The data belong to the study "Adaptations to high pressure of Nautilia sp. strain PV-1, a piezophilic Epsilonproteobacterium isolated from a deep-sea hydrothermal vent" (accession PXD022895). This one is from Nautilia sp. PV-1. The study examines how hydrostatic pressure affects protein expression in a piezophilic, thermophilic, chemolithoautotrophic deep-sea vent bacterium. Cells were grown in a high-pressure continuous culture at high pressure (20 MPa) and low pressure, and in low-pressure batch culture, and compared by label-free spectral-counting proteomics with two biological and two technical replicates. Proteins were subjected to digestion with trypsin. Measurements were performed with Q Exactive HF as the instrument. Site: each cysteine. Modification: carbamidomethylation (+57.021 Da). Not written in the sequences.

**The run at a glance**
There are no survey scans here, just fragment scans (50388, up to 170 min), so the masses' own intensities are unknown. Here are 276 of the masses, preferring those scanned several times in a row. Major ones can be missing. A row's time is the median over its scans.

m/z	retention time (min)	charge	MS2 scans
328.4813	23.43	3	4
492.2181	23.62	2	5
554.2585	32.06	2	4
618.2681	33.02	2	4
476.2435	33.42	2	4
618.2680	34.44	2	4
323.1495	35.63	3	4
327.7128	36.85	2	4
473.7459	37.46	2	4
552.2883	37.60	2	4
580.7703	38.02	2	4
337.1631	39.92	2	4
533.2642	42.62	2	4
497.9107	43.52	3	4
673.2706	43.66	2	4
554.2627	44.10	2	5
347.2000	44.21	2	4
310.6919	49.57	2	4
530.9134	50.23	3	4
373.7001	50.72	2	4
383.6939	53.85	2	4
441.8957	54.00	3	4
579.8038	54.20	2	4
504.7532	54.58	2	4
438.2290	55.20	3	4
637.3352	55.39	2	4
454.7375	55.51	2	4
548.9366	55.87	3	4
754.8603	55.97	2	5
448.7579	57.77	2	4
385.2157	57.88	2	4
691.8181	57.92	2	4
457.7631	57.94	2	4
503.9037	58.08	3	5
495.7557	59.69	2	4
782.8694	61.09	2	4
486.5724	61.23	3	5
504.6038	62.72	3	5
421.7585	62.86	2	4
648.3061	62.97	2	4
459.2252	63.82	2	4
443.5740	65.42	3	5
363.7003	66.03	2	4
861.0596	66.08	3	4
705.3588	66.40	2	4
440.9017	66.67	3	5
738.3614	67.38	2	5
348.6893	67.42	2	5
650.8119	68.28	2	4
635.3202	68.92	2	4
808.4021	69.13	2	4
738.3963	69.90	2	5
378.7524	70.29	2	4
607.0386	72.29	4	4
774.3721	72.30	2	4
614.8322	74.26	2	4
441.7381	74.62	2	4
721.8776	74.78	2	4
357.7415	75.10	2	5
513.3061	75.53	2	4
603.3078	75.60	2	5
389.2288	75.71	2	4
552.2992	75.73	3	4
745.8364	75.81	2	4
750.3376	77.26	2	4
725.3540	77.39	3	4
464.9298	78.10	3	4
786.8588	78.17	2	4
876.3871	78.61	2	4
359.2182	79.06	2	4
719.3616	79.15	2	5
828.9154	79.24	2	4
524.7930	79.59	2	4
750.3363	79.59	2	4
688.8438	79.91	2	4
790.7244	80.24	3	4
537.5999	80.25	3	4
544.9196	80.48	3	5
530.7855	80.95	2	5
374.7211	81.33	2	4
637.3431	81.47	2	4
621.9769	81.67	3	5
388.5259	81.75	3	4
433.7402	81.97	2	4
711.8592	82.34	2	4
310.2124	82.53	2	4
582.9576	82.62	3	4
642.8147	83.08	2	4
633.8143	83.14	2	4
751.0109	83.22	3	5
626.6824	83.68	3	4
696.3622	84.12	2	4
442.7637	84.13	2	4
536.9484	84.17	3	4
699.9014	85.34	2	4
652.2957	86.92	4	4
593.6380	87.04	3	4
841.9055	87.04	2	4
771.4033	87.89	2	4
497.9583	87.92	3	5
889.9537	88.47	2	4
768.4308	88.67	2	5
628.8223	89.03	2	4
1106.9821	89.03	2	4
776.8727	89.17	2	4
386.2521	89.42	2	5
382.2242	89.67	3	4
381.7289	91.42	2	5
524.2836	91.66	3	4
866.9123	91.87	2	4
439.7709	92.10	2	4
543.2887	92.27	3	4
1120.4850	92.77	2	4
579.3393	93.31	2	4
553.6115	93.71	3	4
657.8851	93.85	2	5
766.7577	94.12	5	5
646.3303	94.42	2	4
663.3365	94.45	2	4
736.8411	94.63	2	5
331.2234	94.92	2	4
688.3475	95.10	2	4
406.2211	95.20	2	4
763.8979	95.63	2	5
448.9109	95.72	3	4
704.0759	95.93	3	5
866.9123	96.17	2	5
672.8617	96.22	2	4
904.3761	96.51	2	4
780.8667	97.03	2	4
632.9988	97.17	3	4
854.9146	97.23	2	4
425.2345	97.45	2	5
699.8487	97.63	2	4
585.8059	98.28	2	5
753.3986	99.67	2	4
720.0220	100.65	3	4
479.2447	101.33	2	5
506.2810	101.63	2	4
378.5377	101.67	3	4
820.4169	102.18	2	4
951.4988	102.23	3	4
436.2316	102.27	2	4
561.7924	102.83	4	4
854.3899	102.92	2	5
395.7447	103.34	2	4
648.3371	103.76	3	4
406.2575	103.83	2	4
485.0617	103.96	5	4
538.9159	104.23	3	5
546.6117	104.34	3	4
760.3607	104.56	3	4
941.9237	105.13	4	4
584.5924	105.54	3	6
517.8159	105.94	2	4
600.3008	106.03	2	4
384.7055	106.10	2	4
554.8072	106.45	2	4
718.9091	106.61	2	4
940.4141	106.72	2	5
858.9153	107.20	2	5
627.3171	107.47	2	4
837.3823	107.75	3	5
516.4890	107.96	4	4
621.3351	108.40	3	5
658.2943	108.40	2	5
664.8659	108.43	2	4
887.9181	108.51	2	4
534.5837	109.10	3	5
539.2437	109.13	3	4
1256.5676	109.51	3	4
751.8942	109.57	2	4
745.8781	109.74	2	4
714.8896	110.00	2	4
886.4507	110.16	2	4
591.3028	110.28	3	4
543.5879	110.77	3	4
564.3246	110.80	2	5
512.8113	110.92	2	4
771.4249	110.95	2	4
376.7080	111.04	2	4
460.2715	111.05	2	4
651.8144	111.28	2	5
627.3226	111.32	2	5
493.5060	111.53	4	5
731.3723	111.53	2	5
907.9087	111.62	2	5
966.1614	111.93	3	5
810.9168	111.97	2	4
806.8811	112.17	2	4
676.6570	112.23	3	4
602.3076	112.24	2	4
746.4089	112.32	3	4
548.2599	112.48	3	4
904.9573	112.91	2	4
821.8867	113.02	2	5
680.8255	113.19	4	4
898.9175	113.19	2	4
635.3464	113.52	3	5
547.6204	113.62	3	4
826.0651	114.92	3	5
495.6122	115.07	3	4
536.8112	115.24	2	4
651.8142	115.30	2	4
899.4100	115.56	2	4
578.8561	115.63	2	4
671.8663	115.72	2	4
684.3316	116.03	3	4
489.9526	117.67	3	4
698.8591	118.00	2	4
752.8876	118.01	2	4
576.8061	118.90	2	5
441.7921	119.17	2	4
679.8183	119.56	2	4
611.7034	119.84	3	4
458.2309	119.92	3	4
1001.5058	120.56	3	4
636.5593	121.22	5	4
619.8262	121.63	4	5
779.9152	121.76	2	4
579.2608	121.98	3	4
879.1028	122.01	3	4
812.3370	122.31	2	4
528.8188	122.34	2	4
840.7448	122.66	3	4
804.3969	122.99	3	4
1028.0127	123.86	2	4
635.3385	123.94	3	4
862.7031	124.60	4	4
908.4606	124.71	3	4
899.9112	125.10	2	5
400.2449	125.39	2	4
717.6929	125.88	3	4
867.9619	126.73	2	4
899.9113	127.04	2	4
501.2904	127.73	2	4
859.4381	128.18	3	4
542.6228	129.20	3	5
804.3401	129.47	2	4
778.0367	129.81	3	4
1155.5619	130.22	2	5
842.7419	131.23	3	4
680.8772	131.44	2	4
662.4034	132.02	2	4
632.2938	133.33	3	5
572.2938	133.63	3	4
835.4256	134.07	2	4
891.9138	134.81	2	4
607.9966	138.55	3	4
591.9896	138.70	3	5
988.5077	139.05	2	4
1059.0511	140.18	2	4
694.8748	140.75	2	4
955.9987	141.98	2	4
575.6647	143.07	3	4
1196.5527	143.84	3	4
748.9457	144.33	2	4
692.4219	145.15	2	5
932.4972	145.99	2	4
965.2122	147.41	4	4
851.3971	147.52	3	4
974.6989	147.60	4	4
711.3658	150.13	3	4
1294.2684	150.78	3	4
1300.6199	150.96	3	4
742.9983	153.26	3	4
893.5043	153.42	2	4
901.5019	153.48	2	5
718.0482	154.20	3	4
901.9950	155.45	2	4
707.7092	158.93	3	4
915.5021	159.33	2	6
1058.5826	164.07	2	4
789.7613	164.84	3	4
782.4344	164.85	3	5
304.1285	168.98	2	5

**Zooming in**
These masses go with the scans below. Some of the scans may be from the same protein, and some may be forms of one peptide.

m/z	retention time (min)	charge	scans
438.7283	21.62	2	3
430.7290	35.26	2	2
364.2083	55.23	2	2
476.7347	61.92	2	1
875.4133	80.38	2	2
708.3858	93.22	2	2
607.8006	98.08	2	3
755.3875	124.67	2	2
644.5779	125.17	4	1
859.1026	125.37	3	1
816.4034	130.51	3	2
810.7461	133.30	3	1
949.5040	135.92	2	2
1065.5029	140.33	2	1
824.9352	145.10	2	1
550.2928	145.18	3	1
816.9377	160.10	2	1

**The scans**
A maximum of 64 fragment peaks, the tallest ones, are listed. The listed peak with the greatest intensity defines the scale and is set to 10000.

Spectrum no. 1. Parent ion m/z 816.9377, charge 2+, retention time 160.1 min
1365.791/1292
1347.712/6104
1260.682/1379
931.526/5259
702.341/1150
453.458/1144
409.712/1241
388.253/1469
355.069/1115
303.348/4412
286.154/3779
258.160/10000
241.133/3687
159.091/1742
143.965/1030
Top hit: WVSSEIIAMIDAAVK
Posterior probability: 90%
Source protein: DUF505 domain-containing protein (NAMH_1115, B9LA53, Nautilia profundicola)
Annotated peaks:
mz,ion
388.253,y4
931.526,y9
1260.682,y12
1347.712,y13
286.154,b2
702.341,b6
258.160,a2
159.091,imm W

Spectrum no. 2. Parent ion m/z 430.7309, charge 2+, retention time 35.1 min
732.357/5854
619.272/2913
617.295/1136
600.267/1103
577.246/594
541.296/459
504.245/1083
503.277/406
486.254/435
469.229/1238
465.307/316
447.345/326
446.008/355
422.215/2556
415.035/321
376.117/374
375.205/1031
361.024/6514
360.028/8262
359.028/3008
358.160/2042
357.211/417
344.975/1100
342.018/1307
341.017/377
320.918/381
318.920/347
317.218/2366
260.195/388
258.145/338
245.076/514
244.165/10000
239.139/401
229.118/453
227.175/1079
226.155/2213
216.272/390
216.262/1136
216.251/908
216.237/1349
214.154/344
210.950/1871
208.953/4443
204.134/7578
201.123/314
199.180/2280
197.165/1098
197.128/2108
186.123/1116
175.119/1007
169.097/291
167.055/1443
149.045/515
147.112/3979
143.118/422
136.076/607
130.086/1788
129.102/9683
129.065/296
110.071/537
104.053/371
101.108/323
Top hit: KLDEMPK
Posterior probability: 99%
Source protein: DUF505 domain-containing protein (NAMH_1115, B9LA53, Nautilia profundicola)
Annotated peaks:
mz,ion
147.112,y1
244.165,y2
375.205,y3
504.245,y4
619.272,y5
732.357,y6
357.211,b3
486.254,b4
617.295,b5
129.102,y1-H2O
130.086,y1-NH3
226.155,y2-H2O
469.229,b4-NH3
600.267,b5-NH3
101.108,a1
422.215,precursor-NH3²⁺
358.160,internal LDE
376.117,internal DEM
104.053,imm M

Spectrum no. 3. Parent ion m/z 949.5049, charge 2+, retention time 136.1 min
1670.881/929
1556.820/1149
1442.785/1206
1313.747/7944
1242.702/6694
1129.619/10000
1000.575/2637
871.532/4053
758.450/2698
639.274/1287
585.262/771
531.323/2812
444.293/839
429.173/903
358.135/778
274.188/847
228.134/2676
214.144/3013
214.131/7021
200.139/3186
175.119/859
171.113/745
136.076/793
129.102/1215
Top hit: NLNNEAVEELNLSGIIR
Posterior probability: 90%
Source protein: DUF505 domain-containing protein (NAMH_1115, B9LA53, Nautilia profundicola)
Annotated peaks:
mz,ion
175.119,y1
1242.702,y11
1313.747,y12
1442.785,y13
1556.820,y14
1670.881,y15
228.134,b2
585.262,b5
639.274,b6-NH3
200.139,a2
171.113,internal AV
358.135,internal NNE
429.173,internal NNEA

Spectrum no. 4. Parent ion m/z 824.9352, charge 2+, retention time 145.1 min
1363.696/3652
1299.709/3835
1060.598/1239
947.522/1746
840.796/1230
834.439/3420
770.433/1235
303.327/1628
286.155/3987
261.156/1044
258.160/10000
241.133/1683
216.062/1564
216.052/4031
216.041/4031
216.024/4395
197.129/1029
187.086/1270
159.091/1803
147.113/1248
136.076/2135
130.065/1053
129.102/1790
Top hit: WVSSEIIAM[+15.9949]IDAAVK
Posterior probability: 90%
Source protein: DUF505 domain-containing protein (NAMH_1115, B9LA53, Nautilia profundicola)
Annotated peaks:
mz,ion
147.113,y1
834.439,y8
947.522,y9
1060.598,y10
286.155,b2
129.102,y1-H2O
1299.709,y13-CH4SO
258.160,a2
159.091,imm W

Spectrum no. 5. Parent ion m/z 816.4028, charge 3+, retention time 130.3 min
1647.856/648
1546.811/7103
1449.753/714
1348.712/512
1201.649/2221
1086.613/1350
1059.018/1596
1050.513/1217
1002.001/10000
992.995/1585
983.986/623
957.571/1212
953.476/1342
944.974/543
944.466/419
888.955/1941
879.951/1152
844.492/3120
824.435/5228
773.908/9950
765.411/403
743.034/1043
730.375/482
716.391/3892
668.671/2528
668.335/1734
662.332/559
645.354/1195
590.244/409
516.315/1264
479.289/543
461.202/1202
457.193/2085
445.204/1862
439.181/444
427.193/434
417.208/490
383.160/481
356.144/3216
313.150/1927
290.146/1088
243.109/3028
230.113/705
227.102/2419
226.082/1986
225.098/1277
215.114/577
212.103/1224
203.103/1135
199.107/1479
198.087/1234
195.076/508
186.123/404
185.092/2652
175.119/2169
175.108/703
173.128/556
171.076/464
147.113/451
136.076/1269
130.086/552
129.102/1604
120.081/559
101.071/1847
Top hit: TTQNPEETPTFDEIKAELIDR
Posterior probability: 99%
Source protein: DUF505 domain-containing protein (NAMH_1115, B9LA53, Nautilia profundicola)
Annotated peaks:
mz,ion
175.119,y1
290.146,y2
516.315,y4
645.354,y5
716.391,y6
844.492,y7
957.571,y8
479.289,y8²⁺
1086.613,y9
1201.649,y10
1348.712,y11
1449.753,y12
1546.811,y13
773.908,y13²⁺
1647.856,y14
824.435,y14²⁺
888.955,y15²⁺
953.476,y16²⁺
1002.001,y17²⁺
1059.018,y18²⁺
203.103,b2
445.204,b4
879.951,y15-H2O²⁺
944.466,y16-H2O²⁺
992.995,y17-H2O²⁺
1050.513,y18-NH3²⁺
185.092,b2-H2O
313.150,b3-H2O
427.193,b4-H2O
175.108,a2
417.208,a4
199.107,internal TP
212.103,internal NP
215.114,internal QN-CO
227.102,internal PE
230.113,internal TQ
243.109,internal QN
356.144,internal PEE
457.193,internal PEET
461.202,internal PTFD
590.244,internal PTFDE
101.071,imm Q
120.081,imm F
944.974,y16-H2O²⁺ iso1

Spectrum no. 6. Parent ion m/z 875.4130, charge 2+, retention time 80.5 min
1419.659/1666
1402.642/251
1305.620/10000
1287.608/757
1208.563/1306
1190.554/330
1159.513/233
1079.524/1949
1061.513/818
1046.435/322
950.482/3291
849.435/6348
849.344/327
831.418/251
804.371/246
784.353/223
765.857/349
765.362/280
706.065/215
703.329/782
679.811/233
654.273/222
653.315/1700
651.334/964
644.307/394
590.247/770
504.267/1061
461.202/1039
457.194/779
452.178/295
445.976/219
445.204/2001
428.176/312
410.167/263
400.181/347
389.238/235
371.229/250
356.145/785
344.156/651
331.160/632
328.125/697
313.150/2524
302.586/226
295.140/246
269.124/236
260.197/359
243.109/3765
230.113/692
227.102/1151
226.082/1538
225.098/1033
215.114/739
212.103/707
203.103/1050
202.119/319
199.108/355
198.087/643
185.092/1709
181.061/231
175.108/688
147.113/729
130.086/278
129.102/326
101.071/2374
Relative to scan 5, this peptide measures about 697.38 Da lighter. Recurring here: that scan's b2 and b4. Shifted by that mass: scan 5's y7 to 147.113 (y1 here), y8 to 260.197 (y2 here), y9 to 389.238 (y3 here), y10 to 504.267 (y4 here), y11 to 651.334 (y5 here).
Top hit: TTQNPEETPTFDEIK
Posterior probability: 99%
Source protein: DUF505 domain-containing protein (NAMH_1115, B9LA53, Nautilia profundicola)
Annotated peaks:
mz,ion
147.113,y1
260.197,y2
389.238,y3
504.267,y4
651.334,y5
849.435,y7
950.482,y8
1079.524,y9
1208.563,y10
1305.620,y11
653.315,y11²⁺
1419.659,y12
203.103,b2
331.160,b3
445.204,b4
129.102,y1-H2O
130.086,y1-NH3
371.229,y3-H2O
831.418,y7-H2O
1061.513,y9-H2O
1190.554,y10-H2O
1287.608,y11-H2O
644.307,y11-H2O²⁺
1402.642,y12-NH3
765.362,y13-H2O²⁺
765.857,y13-NH3²⁺
185.092,b2-H2O
313.150,b3-H2O
428.176,b4-NH3
654.273,b6-NH3
175.108,a2
199.108,internal TP
202.119,internal TQ-CO
212.103,internal NP
215.114,internal QN-CO
227.102,internal PE
230.113,internal TQ
243.109,internal QN
344.156,internal TQN
356.145,internal PEE
457.194,internal PEET
461.202,internal PTFD
590.247,internal PTFDE
703.329,internal PTFDEI
101.071,imm Q

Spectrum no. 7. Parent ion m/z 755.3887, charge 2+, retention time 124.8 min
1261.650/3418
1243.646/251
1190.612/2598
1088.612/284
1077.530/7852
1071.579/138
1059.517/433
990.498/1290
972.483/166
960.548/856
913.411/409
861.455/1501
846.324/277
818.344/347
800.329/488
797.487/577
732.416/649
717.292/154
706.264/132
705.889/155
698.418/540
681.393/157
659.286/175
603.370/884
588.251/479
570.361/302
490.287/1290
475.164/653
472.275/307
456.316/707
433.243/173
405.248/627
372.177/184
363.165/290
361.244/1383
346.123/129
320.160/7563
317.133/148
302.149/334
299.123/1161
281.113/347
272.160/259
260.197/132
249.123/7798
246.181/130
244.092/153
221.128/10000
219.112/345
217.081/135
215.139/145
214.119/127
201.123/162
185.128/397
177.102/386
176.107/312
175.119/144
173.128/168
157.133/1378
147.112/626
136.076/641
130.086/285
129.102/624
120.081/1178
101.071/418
Top hit: TFAISQ[+0.9840]EEIETLK
Posterior probability: 99%
Source protein: DUF505 domain-containing protein (NAMH_1115, B9LA53, Nautilia profundicola)
Annotated peaks:
mz,ion
147.112,y1
260.197,y2
361.244,y3
490.287,y4
603.370,y5
732.416,y6
861.455,y7
990.498,y8
1077.530,y9
1190.612,y10
1261.650,y11
249.123,b2
320.160,b3
433.243,b4
129.102,y1-H2O
130.086,y1-NH3
472.275,y4-H2O
972.483,y8-H2O
1059.517,y9-H2O
1243.646,y11-H2O
302.149,b3-H2O
221.128,a2
405.248,a4
157.133,internal AI-CO
173.128,internal IS-CO
185.128,internal AI
201.123,internal IS
215.139,internal TL
217.081,internal SQ[+0.9840]
219.112,internal FA
272.160,internal AIS
346.123,internal SQ[+0.9840]E
372.177,internal EEI
475.164,internal SQ[+0.9840]EE
120.081,imm F

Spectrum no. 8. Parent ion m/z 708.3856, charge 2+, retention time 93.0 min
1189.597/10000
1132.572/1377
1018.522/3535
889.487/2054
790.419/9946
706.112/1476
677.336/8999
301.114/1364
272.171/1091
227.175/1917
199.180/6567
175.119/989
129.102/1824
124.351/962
Top hit: IIGNEVIGYANPR
Posterior probability: 99%
Source protein: Lipopolysaccharide heptosyltransferase I (NAMH_1724, B9L6W6, Nautilia profundicola)
Annotated peaks:
mz,ion
175.119,y1
272.171,y2
677.336,y6
790.419,y7
889.487,y8
1018.522,y9
1132.572,y10
1189.597,y11
227.175,b2
199.180,a2
301.114,internal GNE

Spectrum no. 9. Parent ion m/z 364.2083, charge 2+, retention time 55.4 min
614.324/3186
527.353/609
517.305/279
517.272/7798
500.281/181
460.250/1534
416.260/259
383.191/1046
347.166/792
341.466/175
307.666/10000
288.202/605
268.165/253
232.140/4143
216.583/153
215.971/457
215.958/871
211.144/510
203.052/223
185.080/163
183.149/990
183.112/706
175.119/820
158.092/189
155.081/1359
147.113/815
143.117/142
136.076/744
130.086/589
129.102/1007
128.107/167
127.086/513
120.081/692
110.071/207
Top hit: LPGLDGR
Posterior probability: 99%
Source protein: Tryptophan--tRNA ligase (trpS, B9L7H1, Nautilia profundicola)
Annotated peaks:
mz,ion
175.119,y1
232.140,y2
347.166,y3
460.250,y4
517.272,y5
614.324,y6
307.666,y6²⁺
211.144,b2
268.165,b3
158.092,y1-NH3
183.149,a2
127.086,internal PG-CO
155.081,internal PG
383.191,internal PGLD

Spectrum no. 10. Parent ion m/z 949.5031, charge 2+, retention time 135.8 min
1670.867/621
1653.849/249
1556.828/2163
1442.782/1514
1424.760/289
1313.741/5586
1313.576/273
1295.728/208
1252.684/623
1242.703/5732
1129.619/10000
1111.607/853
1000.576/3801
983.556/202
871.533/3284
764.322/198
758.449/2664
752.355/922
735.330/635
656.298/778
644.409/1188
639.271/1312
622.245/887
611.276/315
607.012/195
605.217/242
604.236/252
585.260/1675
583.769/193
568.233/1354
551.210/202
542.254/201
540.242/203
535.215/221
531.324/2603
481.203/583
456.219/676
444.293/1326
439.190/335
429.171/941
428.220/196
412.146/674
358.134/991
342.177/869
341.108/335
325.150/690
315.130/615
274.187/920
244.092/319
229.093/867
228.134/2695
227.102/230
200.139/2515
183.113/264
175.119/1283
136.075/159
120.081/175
Same precursor as scan 3 and at about the same time. Recurring here: scan 3's b2, b5, y1, y11, y12, y13, y14 and y15.
Top hit: NLNNEAVEELNLSGIIR
Posterior probability: 90%
Source protein: DUF505 domain-containing protein (NAMH_1115, B9LA53, Nautilia profundicola)
Annotated peaks:
mz,ion
175.119,y1
1242.703,y11
1313.741,y12
1442.782,y13
1556.828,y14
1670.867,y15
228.134,b2
342.177,b3
456.219,b4
585.260,b5
656.298,b6
1295.728,y12-H2O
1424.760,y13-H2O
1653.849,y15-NH3
325.150,b3-NH3
439.190,b4-NH3
568.233,b5-NH3
639.271,b6-NH3
200.139,a2
229.093,internal NN
244.092,internal NE
315.130,internal NEA
358.134,internal NNE
429.171,internal NNEA

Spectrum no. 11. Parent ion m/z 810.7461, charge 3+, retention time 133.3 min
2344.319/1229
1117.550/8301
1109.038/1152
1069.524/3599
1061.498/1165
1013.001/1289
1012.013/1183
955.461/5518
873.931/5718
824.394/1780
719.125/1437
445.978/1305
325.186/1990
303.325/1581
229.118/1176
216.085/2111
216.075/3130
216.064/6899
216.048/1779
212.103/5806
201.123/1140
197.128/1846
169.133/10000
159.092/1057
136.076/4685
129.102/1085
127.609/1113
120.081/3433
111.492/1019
Top hit: no reliable match

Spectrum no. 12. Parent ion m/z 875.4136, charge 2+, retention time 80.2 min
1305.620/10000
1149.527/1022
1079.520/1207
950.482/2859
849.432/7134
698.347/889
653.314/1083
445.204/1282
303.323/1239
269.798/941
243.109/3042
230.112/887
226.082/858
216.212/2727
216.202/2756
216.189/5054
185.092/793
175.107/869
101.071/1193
The same precursor as scan 6 and at about the same time. Shared peaks include scan 6's b4, y7, y8, y9, y11 and y11²⁺.
Top hit: TTQNPEETPTFDEIK
Posterior probability: 90%
Source protein: DUF505 domain-containing protein (NAMH_1115, B9LA53, Nautilia profundicola)
Annotated peaks:
mz,ion
849.432,y7
950.482,y8
1079.520,y9
1305.620,y11
653.314,y11²⁺
445.204,b4
185.092,b2-H2O
175.107,a2
230.112,internal TQ
243.109,internal QN
101.071,imm Q

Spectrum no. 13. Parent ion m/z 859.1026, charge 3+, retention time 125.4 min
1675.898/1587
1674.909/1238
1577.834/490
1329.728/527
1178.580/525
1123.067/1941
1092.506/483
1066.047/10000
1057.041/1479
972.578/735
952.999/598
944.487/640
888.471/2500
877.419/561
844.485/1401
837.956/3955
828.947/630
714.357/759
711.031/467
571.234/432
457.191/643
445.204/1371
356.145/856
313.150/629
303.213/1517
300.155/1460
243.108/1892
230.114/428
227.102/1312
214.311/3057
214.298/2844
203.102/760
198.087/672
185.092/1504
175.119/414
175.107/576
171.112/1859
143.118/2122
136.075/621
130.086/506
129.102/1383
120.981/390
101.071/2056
Relative to scan 5, the neutral mass is about 128.10 Da heavier. The peaks in common include that scan's b2 and b4. Moved by the same mass: scan 5's y1 to 303.213 (y2 here), y6 to 844.485 (y7 here), y7 to 972.578 (y8 here), y10 to 1329.728 (y11 here), y12 to 1577.834 (y13 here).
Top hit: TTQNPEETPTFDEIKAELIDRK
Posterior probability: 99%
Source protein: DUF505 domain-containing protein (NAMH_1115, B9LA53, Nautilia profundicola)
Annotated peaks:
mz,ion
303.213,y2
844.485,y7
972.578,y8
1329.728,y11
1577.834,y13
1674.909,y14
837.956,y14²⁺
888.471,y15²⁺
952.999,y16²⁺
1066.047,y18²⁺
1123.067,y19²⁺
203.102,b2
445.204,b4
129.102,y1-H2O
130.086,y1-NH3
828.947,y14-H2O²⁺
944.487,y16-NH3²⁺
1057.041,y18-H2O²⁺
1178.580,y20-NH3²⁺
185.092,b2-H2O
313.150,b3-H2O
175.107,a2
227.102,internal PE
230.114,internal TQ
243.108,internal QN
300.155,internal TPT
356.145,internal PEE
457.191,internal PEET
101.071,imm Q
1675.898,y14 iso1

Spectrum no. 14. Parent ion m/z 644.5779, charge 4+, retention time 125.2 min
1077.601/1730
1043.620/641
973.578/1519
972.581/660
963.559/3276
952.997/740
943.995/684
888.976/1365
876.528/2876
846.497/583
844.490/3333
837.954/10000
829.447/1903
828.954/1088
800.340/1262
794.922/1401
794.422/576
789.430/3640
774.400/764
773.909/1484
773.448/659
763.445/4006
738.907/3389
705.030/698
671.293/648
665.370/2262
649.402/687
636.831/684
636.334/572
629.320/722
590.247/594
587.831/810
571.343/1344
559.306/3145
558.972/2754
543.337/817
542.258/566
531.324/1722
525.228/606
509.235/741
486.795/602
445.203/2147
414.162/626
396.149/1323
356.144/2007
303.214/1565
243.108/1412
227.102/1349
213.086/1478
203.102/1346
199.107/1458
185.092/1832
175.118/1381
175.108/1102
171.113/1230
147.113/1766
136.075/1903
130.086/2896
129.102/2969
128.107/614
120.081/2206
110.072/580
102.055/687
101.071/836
Same neutral mass as scan 13, at another charge and at about the same time. Recurring here: that scan's b2, b4, y2, y7, y8, y14²⁺ and y16²⁺.
Top hit: TTQNPEETPTFDEIKAELIDRK
Posterior probability: 99%
Source protein: DUF505 domain-containing protein (NAMH_1115, B9LA53, Nautilia profundicola)
Annotated peaks:
mz,ion
147.113,y1
303.214,y2
531.324,y4
773.448,y6
844.490,y7
972.581,y8
486.795,y8²⁺
543.337,y9²⁺
665.370,y11²⁺
738.907,y12²⁺
789.430,y13²⁺
837.954,y14²⁺
558.972,y14³⁺
952.997,y16²⁺
203.102,b2
445.203,b4
542.258,b5
671.293,b6
800.340,b7
129.102,y1-H2O
130.086,y1-NH3
828.954,y14-H2O²⁺
829.447,y14-NH3²⁺
943.995,y16-H2O²⁺
185.092,b2-H2O
525.228,b5-NH3
175.108,a2
171.113,internal TP-CO
199.107,internal TP
227.102,internal PE
243.108,internal QN
356.144,internal PEE
590.247,internal PTFDE
101.071,imm Q
102.055,imm E
120.081,imm F
559.306,y14³⁺ iso1
Further peaks fit a co-eluting peptide: DPNSLNTFILR (2+), giving y1 175.118, b2 213.086, b4 414.162, y5 649.402, y6 763.445, y7 876.528, y8 963.559, y9 1077.601

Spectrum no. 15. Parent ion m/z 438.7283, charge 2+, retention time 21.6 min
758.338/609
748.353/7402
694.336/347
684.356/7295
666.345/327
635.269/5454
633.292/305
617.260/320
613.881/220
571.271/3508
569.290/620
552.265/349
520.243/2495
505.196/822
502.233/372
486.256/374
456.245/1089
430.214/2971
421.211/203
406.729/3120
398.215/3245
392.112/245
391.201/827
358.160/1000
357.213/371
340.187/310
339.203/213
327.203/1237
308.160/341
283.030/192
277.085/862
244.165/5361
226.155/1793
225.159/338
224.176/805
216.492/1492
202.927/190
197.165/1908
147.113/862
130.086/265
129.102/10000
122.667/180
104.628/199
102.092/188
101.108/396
Against scan 2, this peptide measures about 15.99 Da heavier. The peaks in common include scan 2's b3, b4, y1 and y2. Shifted by that mass: scan 2's b5 to 633.292, y3 to 391.201, y4 to 520.243, y5 to 635.269, y6 to 748.353.
Top hit: KLDEM[+15.9949]PK
Posterior probability: 99%
Source protein: DUF505 domain-containing protein (NAMH_1115, B9LA53, Nautilia profundicola)
Annotated peaks:
mz,ion
147.113,y1
244.165,y2
391.201,y3
520.243,y4
635.269,y5
748.353,y6
357.213,b3
486.256,b4
633.292,b5
129.102,y1-H2O
130.086,y1-NH3
226.155,y2-H2O
327.203,y3-CH4SO
456.245,y4-CH4SO
502.233,y4-H2O
571.271,y5-CH4SO
617.260,y5-H2O
684.356,y6-CH4SO
224.176,b2-H2O
225.159,b2-NH3
339.203,b3-H2O
340.187,b3-NH3
569.290,b5-CH4SO
666.345,b6-CH4SO
101.108,a1
406.729,precursor-CH4SO²⁺
430.214,precursor-NH3²⁺
277.085,internal EM[+15.9949]
358.160,internal LDE
392.112,internal DEM[+15.9949]
505.196,internal LDEM[+15.9949]

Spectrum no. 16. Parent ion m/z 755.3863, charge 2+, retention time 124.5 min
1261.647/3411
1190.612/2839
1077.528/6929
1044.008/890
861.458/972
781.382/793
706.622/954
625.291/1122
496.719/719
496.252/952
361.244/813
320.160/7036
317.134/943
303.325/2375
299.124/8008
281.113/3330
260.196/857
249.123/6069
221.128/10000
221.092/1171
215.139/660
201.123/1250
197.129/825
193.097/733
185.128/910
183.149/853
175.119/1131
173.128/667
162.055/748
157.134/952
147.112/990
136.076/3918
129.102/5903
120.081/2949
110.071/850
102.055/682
Same precursor as scan 7 and at about the same time. Recurring here: that scan's b3, y1, y2, y3, y7, y9, y10 and y11.
Top hit: TFAISQ[+0.9840]EEIETLK
Posterior probability: 95%
Source protein: DUF505 domain-containing protein (NAMH_1115, B9LA53, Nautilia profundicola)
Annotated peaks:
mz,ion
147.112,y1
260.196,y2
361.244,y3
861.458,y7
1077.528,y9
1190.612,y10
1261.647,y11
249.123,b2
320.160,b3
129.102,y1-H2O
221.128,a2
157.134,internal AI-CO
173.128,internal IS-CO
185.128,internal AI
197.129,internal TL-H2O
201.123,internal IS
215.139,internal TL
102.055,imm E
120.081,imm F

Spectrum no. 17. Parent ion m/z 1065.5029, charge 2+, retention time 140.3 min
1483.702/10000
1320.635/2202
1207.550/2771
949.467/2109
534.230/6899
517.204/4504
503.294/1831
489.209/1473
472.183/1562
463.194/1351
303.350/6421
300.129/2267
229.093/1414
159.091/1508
Top hit: not identified

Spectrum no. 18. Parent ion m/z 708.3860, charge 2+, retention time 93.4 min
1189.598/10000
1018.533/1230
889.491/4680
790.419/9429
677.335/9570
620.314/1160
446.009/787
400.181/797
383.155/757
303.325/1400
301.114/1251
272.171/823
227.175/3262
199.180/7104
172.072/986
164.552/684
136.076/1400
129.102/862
Same precursor as scan 8 and at about the same time. The peaks in common include that scan's b2, y2, y6, y7, y8, y9 and y11.
Top hit: IIGNEVIGYANPR
Posterior probability: 99%
Source protein: Lipopolysaccharide heptosyltransferase I (NAMH_1724, B9L6W6, Nautilia profundicola)
Annotated peaks:
mz,ion
272.171,y2
620.314,y5
677.335,y6
790.419,y7
889.491,y8
1018.533,y9
1189.598,y11
227.175,b2
199.180,a2
172.072,internal GN
301.114,internal GNE
400.181,internal GNEV
136.076,imm Y

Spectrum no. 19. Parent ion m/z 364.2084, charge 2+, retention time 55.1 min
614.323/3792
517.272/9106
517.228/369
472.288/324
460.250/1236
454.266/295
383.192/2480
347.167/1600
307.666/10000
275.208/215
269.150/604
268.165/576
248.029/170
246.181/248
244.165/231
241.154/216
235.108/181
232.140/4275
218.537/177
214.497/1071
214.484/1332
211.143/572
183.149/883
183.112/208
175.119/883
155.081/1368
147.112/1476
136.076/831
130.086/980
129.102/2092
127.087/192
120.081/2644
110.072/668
Same precursor as scan 9 and at about the same time. Shared peaks include scan 9's b3, y1, y2, y3, y4, y5, y6 and y6²⁺.
Top hit: LPGLDGR
Posterior probability: 99%
Source protein: Tryptophan--tRNA ligase (trpS, B9L7H1, Nautilia profundicola)
Annotated peaks:
mz,ion
175.119,y1
232.140,y2
347.167,y3
460.250,y4
517.272,y5
614.323,y6
307.666,y6²⁺
211.143,b2
268.165,b3
183.149,a2
127.087,internal PG-CO
155.081,internal PG
383.192,internal PGLD

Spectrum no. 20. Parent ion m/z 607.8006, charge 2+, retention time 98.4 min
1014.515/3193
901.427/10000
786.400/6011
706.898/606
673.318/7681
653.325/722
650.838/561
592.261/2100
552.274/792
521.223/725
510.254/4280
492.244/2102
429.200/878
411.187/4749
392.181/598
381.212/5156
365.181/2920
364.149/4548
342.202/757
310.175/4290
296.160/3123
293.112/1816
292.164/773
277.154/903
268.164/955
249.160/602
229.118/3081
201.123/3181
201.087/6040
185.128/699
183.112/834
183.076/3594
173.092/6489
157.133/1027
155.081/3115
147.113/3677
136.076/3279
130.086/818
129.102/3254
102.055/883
Top hit: EALDLYEAYK
Posterior probability: 99%
Source protein: DUF505 domain-containing protein (NAMH_1115, B9LA53, Nautilia profundicola)
Annotated peaks:
mz,ion
147.113,y1
310.175,y2
381.212,y3
510.254,y4
673.318,y5
786.400,y6
901.427,y7
1014.515,y8
201.087,b2
429.200,b4
129.102,y1-H2O
130.086,y1-NH3
292.164,y2-H2O
492.244,y4-H2O
183.076,b2-H2O
296.160,b3-H2O
411.187,b4-H2O
102.055,a1
173.092,a2
157.133,internal AL-CO
185.128,internal AL
201.123,internal LD-CO
229.118,internal LD
249.160,internal LY-CO
277.154,internal LY
293.112,internal YE
342.202,internal LDL
364.149,internal YEA
392.181,internal DLY
521.223,internal DLYE
136.076,imm Y

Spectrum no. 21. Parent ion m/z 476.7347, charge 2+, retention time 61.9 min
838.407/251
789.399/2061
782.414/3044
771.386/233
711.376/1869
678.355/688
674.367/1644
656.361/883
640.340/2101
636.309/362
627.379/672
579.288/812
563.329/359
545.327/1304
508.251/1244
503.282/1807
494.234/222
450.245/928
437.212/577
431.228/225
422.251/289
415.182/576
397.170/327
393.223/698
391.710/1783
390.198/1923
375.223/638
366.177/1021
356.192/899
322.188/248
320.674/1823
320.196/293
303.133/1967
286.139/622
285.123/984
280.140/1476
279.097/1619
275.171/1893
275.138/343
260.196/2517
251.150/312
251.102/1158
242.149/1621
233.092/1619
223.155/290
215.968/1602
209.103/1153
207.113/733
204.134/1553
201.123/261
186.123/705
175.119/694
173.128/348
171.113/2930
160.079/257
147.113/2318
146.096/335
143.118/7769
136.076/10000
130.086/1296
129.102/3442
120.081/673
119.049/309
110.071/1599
Top hit: YDEGLDLK
Posterior probability: 95%
Source protein: Tryptophan--tRNA ligase (trpS, B9L7H1, Nautilia profundicola)
Annotated peaks:
mz,ion
147.113,y1
260.196,y2
375.223,y3
545.327,y5
674.367,y6
789.399,y7
279.097,b2
129.102,y1-H2O
130.086,y1-NH3
656.361,y6-H2O
771.386,y7-H2O
251.102,a2
286.139,internal GLD
415.182,internal DEGL
136.076,imm Y

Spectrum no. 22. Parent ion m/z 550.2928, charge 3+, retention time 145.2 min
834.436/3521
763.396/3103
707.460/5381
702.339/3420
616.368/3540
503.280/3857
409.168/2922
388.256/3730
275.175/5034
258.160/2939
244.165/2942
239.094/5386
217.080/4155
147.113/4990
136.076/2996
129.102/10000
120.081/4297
Top hit: WVSSEIIAM[+15.9949]IDAAVK
Posterior probability: 99%
Source protein: DUF505 domain-containing protein (NAMH_1115, B9LA53, Nautilia profundicola)
Annotated peaks:
mz,ion
147.113,y1
388.256,y4
503.280,y5
616.368,y6
763.396,y7
834.436,y8
702.339,b6
129.102,y1-H2O
258.160,a2
217.080,internal SE

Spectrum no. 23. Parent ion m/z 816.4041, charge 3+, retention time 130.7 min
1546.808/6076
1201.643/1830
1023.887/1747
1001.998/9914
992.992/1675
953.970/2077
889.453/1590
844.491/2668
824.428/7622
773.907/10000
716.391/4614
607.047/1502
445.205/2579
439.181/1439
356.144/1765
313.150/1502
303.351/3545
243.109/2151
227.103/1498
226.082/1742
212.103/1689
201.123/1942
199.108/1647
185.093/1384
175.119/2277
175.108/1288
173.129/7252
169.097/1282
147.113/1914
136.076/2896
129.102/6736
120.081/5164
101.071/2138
Same precursor as scan 5 and at about the same time. Shared peaks include that scan's y1, y6, y7, y10, y13, y13²⁺, y14²⁺ and y17²⁺.
Top hit: TTQNPEETPTFDEIKAELIDR
Posterior probability: 90%
Source protein: DUF505 domain-containing protein (NAMH_1115, B9LA53, Nautilia profundicola)
Annotated peaks:
mz,ion
175.119,y1
716.391,y6
844.491,y7
1201.643,y10
1546.808,y13
773.907,y13²⁺
824.428,y14²⁺
1001.998,y17²⁺
445.205,b4
992.992,y17-H2O²⁺
185.093,b2-H2O
313.150,b3-H2O
175.108,a2
199.108,internal TP
212.103,internal NP
227.103,internal PE
243.109,internal QN
356.144,internal PEE
101.071,imm Q
120.081,imm F

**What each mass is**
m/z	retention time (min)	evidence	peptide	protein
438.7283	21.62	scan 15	KLDEM[+15.9949]PK	DUF505 domain-containing protein (B9LA53)
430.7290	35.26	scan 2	KLDEMPK	DUF505 domain-containing protein (B9LA53)
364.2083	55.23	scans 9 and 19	LPGLDGR	trpS
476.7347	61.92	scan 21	YDEGLDLK	trpS
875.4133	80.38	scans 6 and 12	TTQNPEETPTFDEIK	DUF505 domain-containing protein (B9LA53)
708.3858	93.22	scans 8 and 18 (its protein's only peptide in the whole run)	IIGNEVIGYANPR	Lipopolysaccharide heptosyltransferase I (B9L6W6) (rests on one peptide)
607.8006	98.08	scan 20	EALDLYEAYK	DUF505 domain-containing protein (B9LA53)
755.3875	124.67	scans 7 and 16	TFAISQ[+0.9840]EEIETLK	DUF505 domain-containing protein (B9LA53)
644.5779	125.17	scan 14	TTQNPEETPTFDEIKAELIDRK	DUF505 domain-containing protein (B9LA53)
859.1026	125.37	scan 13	TTQNPEETPTFDEIKAELIDRK	DUF505 domain-containing protein (B9LA53)
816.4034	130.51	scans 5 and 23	TTQNPEETPTFDEIKAELIDR	DUF505 domain-containing protein (B9LA53)
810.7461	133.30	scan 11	unknown	-
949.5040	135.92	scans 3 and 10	NLNNEAVEELNLSGIIR	DUF505 domain-containing protein (B9LA53)
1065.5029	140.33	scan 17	unknown	-
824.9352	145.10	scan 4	WVSSEIIAM[+15.9949]IDAAVK	DUF505 domain-containing protein (B9LA53)
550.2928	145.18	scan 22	WVSSEIIAM[+15.9949]IDAAVK	DUF505 domain-containing protein (B9LA53)
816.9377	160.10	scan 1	WVSSEIIAMIDAAVK	DUF505 domain-containing protein (B9LA53)

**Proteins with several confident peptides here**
- Scans 1, 2, 3, 4, 5, 6, 7, 10, 12, 13, 14, 15, 16, 20, 22 and 23: 8 peptides of DUF505 domain-containing protein (NAMH_1115, B9LA53, Nautilia profundicola). These scans cover residues 26-42, 77-91, 118-127, 268-280, 290-311 and 325-331 of its 614 residues.
- Scans 9, 19 and 21: 2 peptides of Tryptophan--tRNA ligase (trpS, B9L7H1, Nautilia profundicola). These scans cover residues 48-55 and 187-193 of its 323 residues.